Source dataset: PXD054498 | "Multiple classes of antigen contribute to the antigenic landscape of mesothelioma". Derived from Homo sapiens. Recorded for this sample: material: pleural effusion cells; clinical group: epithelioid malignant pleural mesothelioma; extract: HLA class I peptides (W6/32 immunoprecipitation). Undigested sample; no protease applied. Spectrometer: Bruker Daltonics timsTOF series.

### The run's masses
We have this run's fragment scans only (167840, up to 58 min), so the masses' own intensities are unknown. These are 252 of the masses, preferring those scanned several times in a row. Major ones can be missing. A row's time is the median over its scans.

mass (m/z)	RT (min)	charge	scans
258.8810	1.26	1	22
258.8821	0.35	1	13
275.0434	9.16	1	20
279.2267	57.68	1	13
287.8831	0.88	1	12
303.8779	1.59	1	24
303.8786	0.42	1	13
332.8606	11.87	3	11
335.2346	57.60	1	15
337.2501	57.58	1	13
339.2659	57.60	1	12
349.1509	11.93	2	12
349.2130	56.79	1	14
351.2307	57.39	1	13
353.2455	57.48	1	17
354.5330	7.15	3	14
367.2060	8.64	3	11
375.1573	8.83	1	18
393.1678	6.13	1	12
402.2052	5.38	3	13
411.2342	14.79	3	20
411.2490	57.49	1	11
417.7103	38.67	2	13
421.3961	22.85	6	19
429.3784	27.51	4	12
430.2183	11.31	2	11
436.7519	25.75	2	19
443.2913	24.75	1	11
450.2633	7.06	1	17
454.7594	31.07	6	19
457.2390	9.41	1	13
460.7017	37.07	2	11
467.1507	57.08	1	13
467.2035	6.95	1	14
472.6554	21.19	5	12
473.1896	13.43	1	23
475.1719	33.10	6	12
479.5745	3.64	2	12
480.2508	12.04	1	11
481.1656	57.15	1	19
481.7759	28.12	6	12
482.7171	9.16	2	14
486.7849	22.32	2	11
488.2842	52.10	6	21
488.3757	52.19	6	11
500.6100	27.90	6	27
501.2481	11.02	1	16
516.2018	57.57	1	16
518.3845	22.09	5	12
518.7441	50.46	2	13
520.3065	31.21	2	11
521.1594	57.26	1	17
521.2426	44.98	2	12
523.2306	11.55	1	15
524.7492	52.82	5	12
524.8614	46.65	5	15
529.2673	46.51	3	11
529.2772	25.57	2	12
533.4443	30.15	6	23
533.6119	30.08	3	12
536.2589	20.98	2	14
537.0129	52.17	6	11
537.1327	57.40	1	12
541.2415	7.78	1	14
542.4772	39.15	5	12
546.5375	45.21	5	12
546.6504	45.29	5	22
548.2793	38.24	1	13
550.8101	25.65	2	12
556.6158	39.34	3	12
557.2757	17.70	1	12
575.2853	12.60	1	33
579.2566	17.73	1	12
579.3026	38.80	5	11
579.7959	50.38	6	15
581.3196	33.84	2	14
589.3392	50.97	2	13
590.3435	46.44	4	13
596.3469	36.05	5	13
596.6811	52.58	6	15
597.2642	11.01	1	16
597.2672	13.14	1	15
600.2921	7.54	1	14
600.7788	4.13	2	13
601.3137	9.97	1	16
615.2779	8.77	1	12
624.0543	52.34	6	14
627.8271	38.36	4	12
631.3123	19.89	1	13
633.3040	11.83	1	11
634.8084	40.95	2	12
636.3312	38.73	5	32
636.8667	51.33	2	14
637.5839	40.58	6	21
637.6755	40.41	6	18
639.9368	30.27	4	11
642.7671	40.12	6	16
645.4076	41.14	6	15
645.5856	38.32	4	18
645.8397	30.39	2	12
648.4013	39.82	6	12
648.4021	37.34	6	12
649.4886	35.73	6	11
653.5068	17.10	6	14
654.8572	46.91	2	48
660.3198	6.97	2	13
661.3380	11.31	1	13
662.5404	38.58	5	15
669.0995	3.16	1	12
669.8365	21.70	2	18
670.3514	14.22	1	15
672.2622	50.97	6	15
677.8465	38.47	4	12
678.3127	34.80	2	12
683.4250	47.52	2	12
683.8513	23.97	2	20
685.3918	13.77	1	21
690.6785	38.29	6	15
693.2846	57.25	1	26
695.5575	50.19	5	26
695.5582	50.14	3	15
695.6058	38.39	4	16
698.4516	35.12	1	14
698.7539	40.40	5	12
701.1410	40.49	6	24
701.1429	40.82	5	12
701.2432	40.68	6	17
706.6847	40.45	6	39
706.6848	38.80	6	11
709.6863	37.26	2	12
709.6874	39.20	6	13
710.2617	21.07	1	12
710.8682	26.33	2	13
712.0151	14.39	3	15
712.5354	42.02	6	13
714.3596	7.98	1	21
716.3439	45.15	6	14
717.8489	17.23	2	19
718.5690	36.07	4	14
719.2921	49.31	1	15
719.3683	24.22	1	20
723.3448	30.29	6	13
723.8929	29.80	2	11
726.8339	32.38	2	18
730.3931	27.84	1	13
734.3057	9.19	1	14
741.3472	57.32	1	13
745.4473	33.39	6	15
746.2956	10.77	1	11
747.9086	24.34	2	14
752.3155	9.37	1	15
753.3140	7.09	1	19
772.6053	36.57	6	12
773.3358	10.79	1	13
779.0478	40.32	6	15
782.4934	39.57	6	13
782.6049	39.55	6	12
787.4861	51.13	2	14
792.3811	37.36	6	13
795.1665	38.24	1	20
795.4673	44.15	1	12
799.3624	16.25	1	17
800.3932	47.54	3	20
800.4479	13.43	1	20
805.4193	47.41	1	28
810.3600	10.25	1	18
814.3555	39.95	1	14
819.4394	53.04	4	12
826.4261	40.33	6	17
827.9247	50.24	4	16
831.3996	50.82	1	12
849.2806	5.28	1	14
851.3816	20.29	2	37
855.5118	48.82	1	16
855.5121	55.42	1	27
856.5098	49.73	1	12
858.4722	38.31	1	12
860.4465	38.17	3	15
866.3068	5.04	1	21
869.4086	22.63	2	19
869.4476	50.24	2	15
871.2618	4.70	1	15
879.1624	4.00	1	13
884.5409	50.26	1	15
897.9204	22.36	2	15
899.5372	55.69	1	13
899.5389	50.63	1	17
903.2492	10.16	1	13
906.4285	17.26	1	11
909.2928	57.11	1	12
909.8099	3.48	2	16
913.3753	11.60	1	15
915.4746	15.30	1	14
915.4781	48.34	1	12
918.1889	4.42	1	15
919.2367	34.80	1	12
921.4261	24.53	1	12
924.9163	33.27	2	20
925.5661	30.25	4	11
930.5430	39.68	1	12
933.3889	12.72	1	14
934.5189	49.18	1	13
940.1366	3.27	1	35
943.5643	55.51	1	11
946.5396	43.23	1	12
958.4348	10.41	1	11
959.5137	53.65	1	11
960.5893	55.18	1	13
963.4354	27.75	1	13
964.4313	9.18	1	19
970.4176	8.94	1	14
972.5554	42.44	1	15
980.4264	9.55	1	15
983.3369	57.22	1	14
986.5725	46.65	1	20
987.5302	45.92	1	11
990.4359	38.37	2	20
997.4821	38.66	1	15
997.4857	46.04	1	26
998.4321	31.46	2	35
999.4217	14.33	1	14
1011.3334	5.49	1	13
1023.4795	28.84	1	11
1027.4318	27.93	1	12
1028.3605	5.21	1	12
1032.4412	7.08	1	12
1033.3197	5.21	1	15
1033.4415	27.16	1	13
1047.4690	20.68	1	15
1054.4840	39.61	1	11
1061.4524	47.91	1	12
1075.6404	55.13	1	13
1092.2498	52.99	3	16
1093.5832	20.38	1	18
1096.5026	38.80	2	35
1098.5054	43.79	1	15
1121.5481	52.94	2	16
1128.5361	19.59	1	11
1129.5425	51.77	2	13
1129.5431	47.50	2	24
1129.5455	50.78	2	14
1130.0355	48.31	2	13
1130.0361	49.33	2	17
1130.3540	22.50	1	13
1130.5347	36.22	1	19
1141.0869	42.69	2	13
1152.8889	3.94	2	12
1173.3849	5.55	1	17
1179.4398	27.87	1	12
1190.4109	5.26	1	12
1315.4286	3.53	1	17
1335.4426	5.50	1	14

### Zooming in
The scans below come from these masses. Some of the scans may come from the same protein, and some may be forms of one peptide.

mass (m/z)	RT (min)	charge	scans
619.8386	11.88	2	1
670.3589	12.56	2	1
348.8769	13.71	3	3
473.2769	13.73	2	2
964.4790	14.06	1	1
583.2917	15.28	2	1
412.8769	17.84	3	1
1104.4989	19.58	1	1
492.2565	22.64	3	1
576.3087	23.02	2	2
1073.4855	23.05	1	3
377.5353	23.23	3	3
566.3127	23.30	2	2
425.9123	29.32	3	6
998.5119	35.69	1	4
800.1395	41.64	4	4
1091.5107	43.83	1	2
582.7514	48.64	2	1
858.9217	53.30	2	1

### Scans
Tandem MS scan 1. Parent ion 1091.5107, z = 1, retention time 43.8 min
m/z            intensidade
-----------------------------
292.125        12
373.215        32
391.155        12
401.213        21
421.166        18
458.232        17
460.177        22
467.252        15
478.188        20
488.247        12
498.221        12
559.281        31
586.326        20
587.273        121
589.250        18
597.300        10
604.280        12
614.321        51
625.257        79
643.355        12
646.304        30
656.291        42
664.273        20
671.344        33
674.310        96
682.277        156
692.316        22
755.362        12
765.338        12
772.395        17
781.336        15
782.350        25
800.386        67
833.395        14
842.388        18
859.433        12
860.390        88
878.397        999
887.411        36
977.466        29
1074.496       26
Peak assignments: 292.125 (y2), 421.166 (y3), 478.188 (y4), 625.257 (y5), 682.277 (y6), 781.336 (y7), 878.397 (y8), 977.466 (y9), 467.252 (b5), 614.321 (b6), 671.344 (b7), 800.386 (b8), 887.411 (b9), 460.177 (y4-H2O), 664.273 (y6-H2O), 860.390 (y8-H2O), 597.300 (b6-NH3), 586.326 (a6), 643.355 (a7), 772.395 (a8), 859.433 (a9), 1074.496 (p-NH3), 391.155 (int. GFGE), 401.213 (int. PVGF), 458.232 (int. PVGFG), 587.273 (int. PVGFGE)
Candidates, best first:
1. NVPVGFGESW [99%]

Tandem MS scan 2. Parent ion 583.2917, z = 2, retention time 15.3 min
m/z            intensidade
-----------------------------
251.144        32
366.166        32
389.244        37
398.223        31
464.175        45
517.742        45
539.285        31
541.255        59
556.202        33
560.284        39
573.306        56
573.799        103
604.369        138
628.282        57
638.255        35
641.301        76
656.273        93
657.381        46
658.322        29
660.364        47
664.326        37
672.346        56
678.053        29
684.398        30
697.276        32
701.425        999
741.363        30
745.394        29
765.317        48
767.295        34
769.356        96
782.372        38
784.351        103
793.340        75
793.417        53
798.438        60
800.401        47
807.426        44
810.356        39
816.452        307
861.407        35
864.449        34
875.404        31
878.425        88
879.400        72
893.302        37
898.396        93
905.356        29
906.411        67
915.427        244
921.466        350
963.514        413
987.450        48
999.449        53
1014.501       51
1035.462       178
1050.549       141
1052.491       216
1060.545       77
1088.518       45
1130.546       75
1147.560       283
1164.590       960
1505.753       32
Peak assignments: 672.346 (y5), 800.401 (y6), 915.427 (y7), 1052.491 (y8), 251.144 (b2), 366.166 (b3), 641.301 (b5), 769.356 (b6), 906.411 (b7), 517.742 (b8(2+)), 898.396 (y7-NH3), 1035.462 (y8-NH3), 741.363 (a6), 878.425 (a7)
Candidates, best first:
1. LHDQFQHQL [98%]
Probably co-isolated: NSFDPSKITR [z=2] - 389.244 (y3), 464.175 (b4), 604.369 (y5), 701.425 (y6), 816.452 (y7), 963.514 (y8), 1050.549 (y9)

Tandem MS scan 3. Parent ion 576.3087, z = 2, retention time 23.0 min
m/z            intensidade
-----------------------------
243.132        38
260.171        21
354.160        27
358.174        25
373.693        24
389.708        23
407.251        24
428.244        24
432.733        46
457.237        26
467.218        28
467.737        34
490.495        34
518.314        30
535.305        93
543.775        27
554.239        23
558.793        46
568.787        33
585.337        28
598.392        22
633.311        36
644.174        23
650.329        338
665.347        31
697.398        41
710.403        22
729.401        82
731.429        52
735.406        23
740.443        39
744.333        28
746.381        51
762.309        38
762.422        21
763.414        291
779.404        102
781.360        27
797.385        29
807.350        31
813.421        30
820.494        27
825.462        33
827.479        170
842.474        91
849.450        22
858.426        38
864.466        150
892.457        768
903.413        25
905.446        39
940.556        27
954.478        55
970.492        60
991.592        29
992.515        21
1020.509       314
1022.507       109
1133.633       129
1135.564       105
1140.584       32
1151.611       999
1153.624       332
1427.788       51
Peak assignments: 407.251 (b3), 535.305 (b4), 650.329 (b5), 763.414 (b6), 892.457 (b7), 1020.509 (b8), 243.132 (y2-NH3), 633.311 (b5-NH3), 746.381 (b6-NH3), 373.693 (b6-NH3(2+)), 864.466 (a7), 992.515 (a8), 1151.611 (p)
Candidates, best first:
1. HRIQDLEQL [95%]

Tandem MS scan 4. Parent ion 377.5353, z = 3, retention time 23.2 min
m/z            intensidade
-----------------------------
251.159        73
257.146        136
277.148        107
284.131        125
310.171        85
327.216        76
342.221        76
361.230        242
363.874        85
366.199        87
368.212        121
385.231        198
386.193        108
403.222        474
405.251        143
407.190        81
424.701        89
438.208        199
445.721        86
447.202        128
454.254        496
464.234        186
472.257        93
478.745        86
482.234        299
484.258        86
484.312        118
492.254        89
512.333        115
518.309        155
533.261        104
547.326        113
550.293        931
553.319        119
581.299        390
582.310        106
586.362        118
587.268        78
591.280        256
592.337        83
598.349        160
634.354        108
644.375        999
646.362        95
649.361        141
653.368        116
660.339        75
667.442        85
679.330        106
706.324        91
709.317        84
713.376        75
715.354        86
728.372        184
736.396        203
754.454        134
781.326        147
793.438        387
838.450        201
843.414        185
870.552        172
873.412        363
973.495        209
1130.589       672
Peak assignments: 403.222 (y3), 550.293 (y4), 649.361 (y5), 482.234 (b5), 581.299 (b6), 728.372 (b7), 386.193 (y3-NH3), 533.261 (y4-NH3), 1130.589 (p), 582.310 (b6+i)
Candidates, best first:
1. HSVGTVFRDL [50%]
2. HRTSVFDRL [20%]

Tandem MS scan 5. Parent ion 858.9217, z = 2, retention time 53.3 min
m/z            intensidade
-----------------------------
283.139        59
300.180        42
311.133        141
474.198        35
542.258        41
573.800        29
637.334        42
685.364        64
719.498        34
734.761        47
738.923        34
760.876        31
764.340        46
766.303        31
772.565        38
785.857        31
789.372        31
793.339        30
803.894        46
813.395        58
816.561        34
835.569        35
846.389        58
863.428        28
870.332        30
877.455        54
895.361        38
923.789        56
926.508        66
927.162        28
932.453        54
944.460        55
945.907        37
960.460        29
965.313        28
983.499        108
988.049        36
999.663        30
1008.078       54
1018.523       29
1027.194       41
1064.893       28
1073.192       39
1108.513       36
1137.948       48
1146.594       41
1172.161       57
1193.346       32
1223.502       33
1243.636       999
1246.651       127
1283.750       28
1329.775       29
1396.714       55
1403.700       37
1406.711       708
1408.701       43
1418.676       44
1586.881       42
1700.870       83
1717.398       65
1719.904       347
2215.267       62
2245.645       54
Peak assignments: 300.180 (y3), 685.364 (y6), 813.395 (y7), 926.508 (y8), 983.499 (y9), 1146.594 (y10), 573.800 (y10(2+)), 1243.636 (y11), 1406.711 (y12), 311.133 (b2), 474.198 (b3), 793.339 (b13(2+)), 283.139 (a2)
Candidates, best first:
1. YFYPYGLQTFHPAL [98%]

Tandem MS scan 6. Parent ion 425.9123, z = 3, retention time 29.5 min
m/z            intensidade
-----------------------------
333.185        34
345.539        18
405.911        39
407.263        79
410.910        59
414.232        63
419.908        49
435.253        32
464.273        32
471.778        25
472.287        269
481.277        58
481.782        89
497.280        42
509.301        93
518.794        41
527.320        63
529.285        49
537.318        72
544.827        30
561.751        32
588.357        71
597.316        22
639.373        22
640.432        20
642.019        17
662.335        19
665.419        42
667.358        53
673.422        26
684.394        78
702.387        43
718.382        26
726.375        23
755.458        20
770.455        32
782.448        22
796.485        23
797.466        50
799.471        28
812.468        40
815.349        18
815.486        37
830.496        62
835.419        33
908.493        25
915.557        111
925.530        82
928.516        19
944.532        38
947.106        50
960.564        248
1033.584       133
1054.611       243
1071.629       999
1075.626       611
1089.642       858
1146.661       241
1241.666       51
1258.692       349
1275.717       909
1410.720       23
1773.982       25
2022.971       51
Peak assignments: 333.185 (y2), 1033.584 (y7), 1146.661 (y8), 702.387 (b5), 815.486 (b6), 1071.629 (b8), 435.253 (y6-NH3(2+)), 684.394 (b5-H2O), 797.466 (b6-H2O), 925.530 (b7-H2O), 1054.611 (b8-NH3), 527.320 (b8-H2O(2+)), 419.908 (p-H2O(3+)), 1275.717 (p)
Candidates, best first:
1. ELFRRLQKW [99%]

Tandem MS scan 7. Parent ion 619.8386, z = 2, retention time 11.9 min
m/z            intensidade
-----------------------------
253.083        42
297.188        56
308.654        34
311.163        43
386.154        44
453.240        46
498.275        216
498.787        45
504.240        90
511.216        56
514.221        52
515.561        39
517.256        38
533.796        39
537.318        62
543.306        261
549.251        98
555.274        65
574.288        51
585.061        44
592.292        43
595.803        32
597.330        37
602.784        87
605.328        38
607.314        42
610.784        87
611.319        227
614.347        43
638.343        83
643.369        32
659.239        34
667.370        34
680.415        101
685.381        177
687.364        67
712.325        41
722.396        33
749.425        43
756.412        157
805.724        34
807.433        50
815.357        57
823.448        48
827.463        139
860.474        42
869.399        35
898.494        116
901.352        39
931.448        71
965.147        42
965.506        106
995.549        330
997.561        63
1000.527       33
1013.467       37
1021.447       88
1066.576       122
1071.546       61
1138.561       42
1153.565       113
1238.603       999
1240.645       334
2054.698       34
Peak assignments: 543.306 (y5), 614.347 (y6), 685.381 (y7), 756.412 (y8), 827.463 (y9), 898.494 (y10), 995.549 (y11), 498.275 (y11(2+)), 1066.576 (y12), 533.796 (y12(2+)), 597.330 (y6-NH3), 667.370 (y7-H2O), 607.314 (b8-H2O), 537.318 (b13-H2O(2+)), 611.319 (p-NH3(2+)), 297.188 (int. PAK), 453.240 (int. PAAAAA)
Candidates, best first:
1. TAAPAAAAAPAKVE [99%]

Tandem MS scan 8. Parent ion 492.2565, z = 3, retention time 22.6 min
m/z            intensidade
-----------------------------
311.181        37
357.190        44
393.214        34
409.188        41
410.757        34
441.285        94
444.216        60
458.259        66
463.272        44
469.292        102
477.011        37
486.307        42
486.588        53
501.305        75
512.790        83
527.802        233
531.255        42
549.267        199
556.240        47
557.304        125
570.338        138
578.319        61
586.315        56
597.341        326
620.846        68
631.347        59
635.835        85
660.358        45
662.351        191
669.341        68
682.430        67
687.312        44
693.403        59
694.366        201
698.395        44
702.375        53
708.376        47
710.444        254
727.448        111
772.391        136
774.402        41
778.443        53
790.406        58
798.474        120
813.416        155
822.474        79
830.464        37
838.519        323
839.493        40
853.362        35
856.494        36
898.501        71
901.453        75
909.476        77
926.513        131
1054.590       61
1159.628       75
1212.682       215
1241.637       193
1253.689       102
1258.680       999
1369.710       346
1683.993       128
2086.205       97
Peak assignments: 549.267 (y4), 662.351 (y5), 790.406 (y6), 1258.680 (y10), 694.366 (y11(2+)), 444.216 (b4), 557.304 (b5), 813.416 (b7), 926.513 (b8), 1054.590 (b9), 527.802 (b9(2+)), 635.835 (b11(2+)), 531.255 (y4-H2O), 772.391 (y6-H2O), 901.453 (y7-NH3), 1241.637 (y10-NH3), 620.846 (y10-H2O(2+)), 1369.710 (y11-H2O), 909.476 (b8-NH3), 898.501 (a8), 486.588 (p-NH3(3+)), 357.190 (int. EAR), 458.259 (int. LKSE), 469.292 (int. ARIQ)
Candidates, best first:
1. SEARIQQLKSEW [99%]

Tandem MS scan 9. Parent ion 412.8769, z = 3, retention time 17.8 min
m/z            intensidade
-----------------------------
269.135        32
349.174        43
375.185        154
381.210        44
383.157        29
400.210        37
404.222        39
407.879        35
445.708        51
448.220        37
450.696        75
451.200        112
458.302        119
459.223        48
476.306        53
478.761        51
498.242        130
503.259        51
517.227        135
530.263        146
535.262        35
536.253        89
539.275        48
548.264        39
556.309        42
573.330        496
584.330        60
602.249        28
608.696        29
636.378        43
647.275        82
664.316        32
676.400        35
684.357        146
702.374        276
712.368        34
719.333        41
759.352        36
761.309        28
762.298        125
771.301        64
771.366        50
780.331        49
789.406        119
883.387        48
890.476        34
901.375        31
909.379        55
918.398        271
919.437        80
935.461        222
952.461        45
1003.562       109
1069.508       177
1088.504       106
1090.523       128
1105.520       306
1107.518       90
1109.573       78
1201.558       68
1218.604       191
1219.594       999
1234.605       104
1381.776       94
Peak assignments: 458.302 (y4), 573.330 (y5), 702.374 (y6), 789.406 (y7), 952.461 (y8), 448.220 (b3), 535.262 (b4), 664.316 (b5), 935.461 (b7), 1105.520 (b9), 556.309 (y5-NH3), 684.357 (y6-H2O), 771.366 (y7-H2O), 1090.523 (y9-H2O), 647.275 (b5-NH3), 761.309 (b6-H2O), 762.298 (b6-NH3), 918.398 (b7-NH3), 459.223 (b7-H2O(2+)), 1088.504 (b9-NH3)
Candidates, best first:
1. QRYSEDRIGL [99%]

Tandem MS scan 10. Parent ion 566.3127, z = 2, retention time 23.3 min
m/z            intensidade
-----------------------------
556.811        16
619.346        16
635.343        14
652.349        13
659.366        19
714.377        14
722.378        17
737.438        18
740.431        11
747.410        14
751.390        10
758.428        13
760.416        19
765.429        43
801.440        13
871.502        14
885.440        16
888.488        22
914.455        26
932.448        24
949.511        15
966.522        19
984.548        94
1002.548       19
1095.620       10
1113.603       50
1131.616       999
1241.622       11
Peak assignments: 619.346 (y5), 1002.548 (y8), 966.522 (b8), 758.428 (y6-NH3), 871.502 (y7-NH3), 984.548 (y8-H2O), 652.349 (b5-NH3), 765.429 (b6-NH3), 949.511 (b8-NH3), 1131.616 (p)
Candidates, best first:
1. ENIRRLPSF [90%]

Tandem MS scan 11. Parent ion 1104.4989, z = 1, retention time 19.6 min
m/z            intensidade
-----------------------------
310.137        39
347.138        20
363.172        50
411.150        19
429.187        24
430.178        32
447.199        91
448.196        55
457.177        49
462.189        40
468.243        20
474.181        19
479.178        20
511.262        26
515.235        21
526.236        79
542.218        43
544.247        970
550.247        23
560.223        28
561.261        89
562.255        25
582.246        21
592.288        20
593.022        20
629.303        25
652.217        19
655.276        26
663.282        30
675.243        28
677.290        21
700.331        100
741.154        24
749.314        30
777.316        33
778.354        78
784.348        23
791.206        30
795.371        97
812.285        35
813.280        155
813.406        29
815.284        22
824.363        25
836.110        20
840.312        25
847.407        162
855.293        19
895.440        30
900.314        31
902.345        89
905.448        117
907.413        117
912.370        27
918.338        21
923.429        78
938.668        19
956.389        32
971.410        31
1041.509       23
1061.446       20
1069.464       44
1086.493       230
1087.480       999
Peak assignments: 310.137 (y2), 447.199 (y3), 544.247 (y4), 700.331 (y6), 847.407 (y7), 462.189 (b4), 561.261 (b5), 795.371 (b7), 923.429 (b8), 526.236 (y4-H2O), 895.440 (a8), 1086.493 (p-H2O), 1087.480 (p-NH3), 363.172 (int. PHQ), 448.196 (y3+i), 562.255 (b5+i)
Candidates, best first:
1. QEFGVPHQY [99%]
Probably co-isolated: DSPEDMHSW [z=1] - 429.187 (y3), 560.223 (y4), 675.243 (y5), 812.285 (b7)

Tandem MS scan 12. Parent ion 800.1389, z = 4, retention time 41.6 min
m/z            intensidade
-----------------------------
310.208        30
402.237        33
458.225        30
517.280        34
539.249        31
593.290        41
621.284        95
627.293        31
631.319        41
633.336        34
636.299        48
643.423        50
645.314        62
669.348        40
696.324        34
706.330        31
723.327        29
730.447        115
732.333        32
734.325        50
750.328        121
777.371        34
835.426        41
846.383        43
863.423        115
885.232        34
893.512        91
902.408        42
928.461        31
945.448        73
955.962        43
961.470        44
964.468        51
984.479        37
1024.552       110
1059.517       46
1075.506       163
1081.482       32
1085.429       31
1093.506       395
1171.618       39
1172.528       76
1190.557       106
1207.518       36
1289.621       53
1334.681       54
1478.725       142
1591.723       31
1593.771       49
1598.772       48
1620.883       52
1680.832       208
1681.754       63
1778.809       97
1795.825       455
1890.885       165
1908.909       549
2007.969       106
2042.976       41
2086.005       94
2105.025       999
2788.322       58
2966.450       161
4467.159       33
Peak assignments: none made
Candidates, best first: none found

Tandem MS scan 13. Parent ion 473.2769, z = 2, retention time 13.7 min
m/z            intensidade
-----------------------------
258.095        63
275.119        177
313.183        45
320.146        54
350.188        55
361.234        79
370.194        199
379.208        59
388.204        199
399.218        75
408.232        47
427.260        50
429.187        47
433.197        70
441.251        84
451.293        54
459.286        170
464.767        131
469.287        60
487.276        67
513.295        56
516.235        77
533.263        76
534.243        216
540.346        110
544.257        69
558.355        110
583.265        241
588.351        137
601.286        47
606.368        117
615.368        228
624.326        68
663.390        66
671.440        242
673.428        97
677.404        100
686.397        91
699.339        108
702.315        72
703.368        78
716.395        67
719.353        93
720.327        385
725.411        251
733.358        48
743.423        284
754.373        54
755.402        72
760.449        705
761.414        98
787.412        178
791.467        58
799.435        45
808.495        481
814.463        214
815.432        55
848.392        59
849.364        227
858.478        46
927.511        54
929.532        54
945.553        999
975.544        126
Peak assignments: 459.286 (y4), 558.355 (y5), 671.440 (y6), 808.495 (y7), 275.119 (b2), 388.204 (b3), 487.276 (b4), 615.368 (b5), 743.423 (b6), 814.463 (b7), 313.183 (y3-H2O), 791.467 (y7-NH3), 370.194 (b3-H2O), 725.411 (b6-H2O), 399.218 (b7-NH3(2+)), 464.767 (p-NH3(2+)), 945.553 (p), 427.260 (int. VKQA)
Candidates, best first:
1. HHIVKQAL [90%]

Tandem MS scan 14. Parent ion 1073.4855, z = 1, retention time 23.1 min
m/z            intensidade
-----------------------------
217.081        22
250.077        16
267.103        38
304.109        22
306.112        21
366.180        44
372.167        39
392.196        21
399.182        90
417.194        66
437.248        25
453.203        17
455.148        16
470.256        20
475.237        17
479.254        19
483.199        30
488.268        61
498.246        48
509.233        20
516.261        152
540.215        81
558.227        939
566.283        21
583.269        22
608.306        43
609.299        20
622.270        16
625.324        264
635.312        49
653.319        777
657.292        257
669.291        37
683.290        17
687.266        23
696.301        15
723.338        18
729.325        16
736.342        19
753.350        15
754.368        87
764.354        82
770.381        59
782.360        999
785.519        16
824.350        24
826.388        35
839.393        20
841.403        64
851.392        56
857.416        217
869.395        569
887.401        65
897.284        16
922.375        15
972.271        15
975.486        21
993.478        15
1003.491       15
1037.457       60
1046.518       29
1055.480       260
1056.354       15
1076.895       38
Peak assignments: 558.227 (y4), 657.292 (y5), 770.381 (y6), 857.416 (y7), 217.081 (b2), 304.109 (b3), 417.194 (b4), 516.261 (b5), 653.319 (b6), 782.360 (b7), 869.395 (b8), 540.215 (y4-H2O), 839.393 (y7-H2O), 399.182 (b4-H2O), 498.246 (b5-H2O), 635.312 (b6-H2O), 764.354 (b7-H2O), 851.392 (b8-H2O), 488.268 (a5), 625.324 (a6), 754.368 (a7), 841.403 (a8), 1055.480 (p-H2O), 267.103 (int. HE), 366.180 (int. VHE), 437.248 (int. SLVH), 453.203 (int. VHES), 479.254 (int. LVHE)
Candidates, best first:
1. SESLVHESW [99%]

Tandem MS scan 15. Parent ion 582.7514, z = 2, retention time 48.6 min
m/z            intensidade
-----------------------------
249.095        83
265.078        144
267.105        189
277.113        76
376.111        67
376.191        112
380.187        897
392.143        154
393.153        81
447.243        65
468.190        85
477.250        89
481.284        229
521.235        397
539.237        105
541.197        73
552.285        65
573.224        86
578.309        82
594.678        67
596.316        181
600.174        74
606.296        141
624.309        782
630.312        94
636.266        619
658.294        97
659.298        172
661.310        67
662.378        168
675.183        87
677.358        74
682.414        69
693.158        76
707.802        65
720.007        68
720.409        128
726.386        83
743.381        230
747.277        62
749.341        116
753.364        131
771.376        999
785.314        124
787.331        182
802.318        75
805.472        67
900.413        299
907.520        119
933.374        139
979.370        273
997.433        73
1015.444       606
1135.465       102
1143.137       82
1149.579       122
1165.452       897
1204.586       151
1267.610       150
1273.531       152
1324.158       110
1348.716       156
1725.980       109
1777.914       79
Peak assignments: 265.078 (y2), 541.197 (y4), 785.314 (y6), 267.105 (b2), 380.187 (b3), 477.250 (b4), 624.309 (b5), 771.376 (b6), 900.413 (b7), 1015.444 (b8), 376.111 (y3-H2O), 249.095 (b2-H2O), 606.296 (b5-H2O), 753.364 (b6-H2O), 997.433 (b8-H2O), 596.316 (a5), 743.381 (a6), 392.143 (int. FED), 521.235 (int. PFFE), 636.266 (int. PFFED), 393.153 (int. FED+i)
Candidates, best first:
1. EHIPFFEDM [99%]

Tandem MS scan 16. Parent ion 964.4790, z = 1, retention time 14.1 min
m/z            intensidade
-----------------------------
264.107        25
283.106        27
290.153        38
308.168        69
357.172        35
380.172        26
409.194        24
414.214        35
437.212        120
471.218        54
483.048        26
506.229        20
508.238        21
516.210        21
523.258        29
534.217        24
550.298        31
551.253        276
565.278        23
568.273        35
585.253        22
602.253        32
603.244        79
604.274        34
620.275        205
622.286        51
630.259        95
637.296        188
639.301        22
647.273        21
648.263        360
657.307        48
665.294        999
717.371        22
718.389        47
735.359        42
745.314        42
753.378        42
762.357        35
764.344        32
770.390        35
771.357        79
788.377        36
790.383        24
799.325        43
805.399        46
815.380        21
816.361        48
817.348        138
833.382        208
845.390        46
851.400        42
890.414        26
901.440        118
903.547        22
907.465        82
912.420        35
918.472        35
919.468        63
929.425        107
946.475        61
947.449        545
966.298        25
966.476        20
Peak assignments: 657.307 (y6), 770.390 (y7), 907.465 (y8), 308.168 (b3), 437.212 (b4), 551.253 (b5), 665.294 (b6), 762.357 (b7), 833.382 (b8), 639.301 (y6-H2O), 753.378 (y7-NH3), 890.414 (y8-NH3), 534.217 (b5-NH3), 647.273 (b6-H2O), 648.263 (b6-NH3), 745.314 (b7-NH3), 815.380 (b8-H2O), 816.361 (b8-NH3), 523.258 (a5), 637.296 (a6), 805.399 (a8), 946.475 (p-H2O), 947.449 (p-NH3), 357.172 (int. LEN), 471.218 (int. LENN)
Candidates, best first:
1. GHLENNPAL [99%]

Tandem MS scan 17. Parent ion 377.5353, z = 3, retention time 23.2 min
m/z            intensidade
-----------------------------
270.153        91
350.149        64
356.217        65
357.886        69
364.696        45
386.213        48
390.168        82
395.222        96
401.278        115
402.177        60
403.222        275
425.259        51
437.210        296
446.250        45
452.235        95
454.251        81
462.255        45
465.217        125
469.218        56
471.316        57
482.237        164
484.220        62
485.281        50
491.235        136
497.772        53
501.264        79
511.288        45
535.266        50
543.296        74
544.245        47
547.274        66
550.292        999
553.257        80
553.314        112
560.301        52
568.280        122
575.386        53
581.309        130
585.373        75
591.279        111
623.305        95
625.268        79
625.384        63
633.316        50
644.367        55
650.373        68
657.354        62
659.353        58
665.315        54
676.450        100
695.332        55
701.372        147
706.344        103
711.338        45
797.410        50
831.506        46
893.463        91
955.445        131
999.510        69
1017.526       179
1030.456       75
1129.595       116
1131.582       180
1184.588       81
Peak assignments: 403.222 (y3), 550.292 (y4), 395.222 (b3), 482.237 (b4), 581.309 (b5), 364.696 (b6(2+)), 999.510 (b8), 386.213 (y3-NH3), 465.217 (b4-NH3), 711.338 (b6-NH3), 491.235 (b8-H2O(2+)), 454.251 (a4), 553.314 (a5)
Candidates, best first:
1. HRTSVFDRL [95%]

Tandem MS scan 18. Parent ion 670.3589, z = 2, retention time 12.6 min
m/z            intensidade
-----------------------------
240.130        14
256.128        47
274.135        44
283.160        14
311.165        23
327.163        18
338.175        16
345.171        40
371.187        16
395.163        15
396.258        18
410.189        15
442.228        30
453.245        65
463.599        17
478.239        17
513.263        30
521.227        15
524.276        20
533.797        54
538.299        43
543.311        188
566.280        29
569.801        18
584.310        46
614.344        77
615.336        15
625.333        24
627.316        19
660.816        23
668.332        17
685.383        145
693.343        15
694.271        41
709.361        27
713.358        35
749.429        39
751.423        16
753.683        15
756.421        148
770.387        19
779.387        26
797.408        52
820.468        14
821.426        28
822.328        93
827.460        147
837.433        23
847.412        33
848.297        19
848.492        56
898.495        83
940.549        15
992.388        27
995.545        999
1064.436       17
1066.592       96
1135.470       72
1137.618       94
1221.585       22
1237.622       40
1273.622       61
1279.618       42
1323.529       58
Compared with scan 7, the neutral mass is about 101.04 Da heavier. Shared peaks include that scan's y6, y7, y8, y9, y10, y11, y12 and y12(2+).
Peak assignments: 543.311 (y5), 614.344 (y6), 685.383 (y7), 756.421 (y8), 827.460 (y9), 898.495 (y10), 995.545 (y11), 1066.592 (y12), 533.797 (y12(2+)), 1137.618 (y13), 274.135 (b3), 345.171 (b4), 442.228 (b5), 513.263 (b6), 584.310 (b7), 797.408 (b10), 256.128 (b3-H2O), 327.163 (b4-H2O), 566.280 (b7-H2O), 779.387 (b10-H2O), 538.299 (b13-H2O(2+)), 240.130 (int. AAP), 311.165 (int. AAPA), 396.258 (int. PAKV), 453.245 (int. PAAAAA)
Candidates, best first:
1. TTAAPAAAAAPAKVE [99%]

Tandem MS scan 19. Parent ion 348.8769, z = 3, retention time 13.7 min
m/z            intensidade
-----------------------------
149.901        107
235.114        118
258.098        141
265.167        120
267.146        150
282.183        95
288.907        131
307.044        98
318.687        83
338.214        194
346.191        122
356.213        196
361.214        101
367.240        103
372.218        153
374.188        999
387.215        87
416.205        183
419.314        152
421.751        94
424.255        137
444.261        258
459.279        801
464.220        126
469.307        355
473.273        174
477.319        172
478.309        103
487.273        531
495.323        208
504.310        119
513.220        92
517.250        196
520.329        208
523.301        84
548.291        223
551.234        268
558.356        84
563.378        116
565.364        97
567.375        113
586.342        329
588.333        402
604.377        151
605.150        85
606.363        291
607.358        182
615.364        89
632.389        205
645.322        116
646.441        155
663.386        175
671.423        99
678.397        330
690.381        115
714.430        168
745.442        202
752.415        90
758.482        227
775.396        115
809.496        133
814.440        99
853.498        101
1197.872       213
Relative to scan 13, the neutral mass is about 99.07 Da heavier. The peaks in common include that scan's y4 and y5. Shifted by that mass: that scan's b2 to 374.188 (b3 here), b3 to 487.273 (b4 here), b4 to 586.342 (b5 here), b5 to 714.430 (b6 here).
Peak assignments: 459.279 (y4), 558.356 (y5), 671.423 (y6), 473.273 (y8(2+)), 374.188 (b3), 487.273 (b4), 586.342 (b5), 714.430 (b6), 421.751 (b7(2+)), 346.191 (a3), 469.307 (int. IVKQ), 478.309 (int. HIVK)
Candidates, best first:
1. VHHIVKQAL [99%]

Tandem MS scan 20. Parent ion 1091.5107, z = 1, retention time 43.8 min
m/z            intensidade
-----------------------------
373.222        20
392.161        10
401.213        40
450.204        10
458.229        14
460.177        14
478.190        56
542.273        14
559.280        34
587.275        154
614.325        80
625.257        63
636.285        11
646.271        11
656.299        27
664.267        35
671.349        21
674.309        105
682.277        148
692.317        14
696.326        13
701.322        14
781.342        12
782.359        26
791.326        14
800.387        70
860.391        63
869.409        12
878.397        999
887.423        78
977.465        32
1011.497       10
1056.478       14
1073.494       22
The same precursor as scan 1 and at about the same time. Recurring here: that scan's b8, b9, y4, y5, y6, y7, y8 and y9.
Peak assignments: 478.190 (y4), 625.257 (y5), 682.277 (y6), 781.342 (y7), 878.397 (y8), 977.465 (y9), 614.325 (b6), 671.349 (b7), 800.387 (b8), 887.423 (b9), 460.177 (y4-H2O), 664.267 (y6-H2O), 860.391 (y8-H2O), 869.409 (b9-H2O), 1073.494 (p-H2O), 401.213 (int. PVGF), 458.229 (int. PVGFG), 587.275 (int. PVGFGE)
Candidates, best first:
1. NVPVGFGESW [99%]

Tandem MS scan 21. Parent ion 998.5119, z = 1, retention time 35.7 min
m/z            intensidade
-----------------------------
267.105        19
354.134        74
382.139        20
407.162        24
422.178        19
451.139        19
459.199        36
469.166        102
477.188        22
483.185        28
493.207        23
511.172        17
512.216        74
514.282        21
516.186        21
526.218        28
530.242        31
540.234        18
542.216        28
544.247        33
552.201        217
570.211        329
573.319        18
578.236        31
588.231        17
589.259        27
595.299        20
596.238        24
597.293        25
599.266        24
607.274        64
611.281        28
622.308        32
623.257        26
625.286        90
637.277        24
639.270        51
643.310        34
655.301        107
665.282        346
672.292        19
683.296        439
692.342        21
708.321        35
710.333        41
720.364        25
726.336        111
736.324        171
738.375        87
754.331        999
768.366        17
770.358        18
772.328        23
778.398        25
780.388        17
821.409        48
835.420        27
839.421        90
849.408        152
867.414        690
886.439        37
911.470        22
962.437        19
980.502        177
Peak assignments: 911.470 (y8), 354.134 (b3), 469.166 (b4), 570.211 (b5), 683.296 (b6), 754.331 (b7), 867.414 (b8), 552.201 (b5-H2O), 665.282 (b6-H2O), 736.324 (b7-H2O), 849.408 (b8-H2O), 542.216 (a5), 655.301 (a6), 726.336 (a7), 839.421 (a8), 980.502 (p-H2O), 267.105 (int. HE), 382.139 (int. HED), 459.199 (int. EDTL), 483.185 (int. HEDT)
Candidates, best first:
1. SHEDTLALL [99%]

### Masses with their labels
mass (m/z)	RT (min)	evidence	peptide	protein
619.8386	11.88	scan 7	TAAPAAAAAPAKVE	RPLP0P6 (or a close relative)
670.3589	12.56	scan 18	TTAAPAAAAAPAKVE	RPLP0P6 (or a close relative)
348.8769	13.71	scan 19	VHHIVKQAL	SUN2
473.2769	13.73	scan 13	HHIVKQAL	SUN2
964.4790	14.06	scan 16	GHLENNPAL	RPLP0P6 (or a close relative)
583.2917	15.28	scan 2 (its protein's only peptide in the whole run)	LHDQFQHQL	VPS11 (rests on one peptide)
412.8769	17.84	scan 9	QRYSEDRIGL	SUN2
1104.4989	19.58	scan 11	QEFGVPHQY	OGA
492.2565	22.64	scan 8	SEARIQQLKSEW	SUN2
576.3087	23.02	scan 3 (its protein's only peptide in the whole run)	HRIQDLEQL	BNIP1 (rests on one peptide)
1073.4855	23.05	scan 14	SESLVHESW	SUN2
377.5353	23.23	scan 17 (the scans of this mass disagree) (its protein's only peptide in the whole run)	HRTSVFDRL	C19orf47 (rests on one peptide)
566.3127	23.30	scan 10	ENIRRLPSF	ORC3
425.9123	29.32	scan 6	ELFRRLQKW	OGA
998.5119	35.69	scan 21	SHEDTLALL	SUN2
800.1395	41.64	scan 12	unlabelled	-
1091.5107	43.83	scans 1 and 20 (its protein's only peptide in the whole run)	NVPVGFGESW	UNG (rests on one peptide)
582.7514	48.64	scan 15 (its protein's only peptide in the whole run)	EHIPFFEDM	SERINC5 (rests on one peptide)
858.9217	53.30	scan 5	YFYPYGLQTFHPAL	SUN2

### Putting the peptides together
- Scans 5, 8, 9, 13, 14, 19 and 21: 7 peptides of SUN domain-containing protein 2 (SUN2, Q9UH99). These scans cover residues 71-79, 232-245, 324-332, 384-395 and 528-546 of its 717 residues.
- Scans 6 and 11: 2 peptides of Protein O-GlcNAcase (OGA, O60502). These scans cover residues 80-88 and 389-397 of its 916 residues.
- Scans 7, 16 and 18: 3 peptides of Putative ribosomal protein uL10-like (RPLP0P6, Q8NHW5). These scans cover residues 67-75 and 285-299 of its 317 residues. Each could also come from a close relative.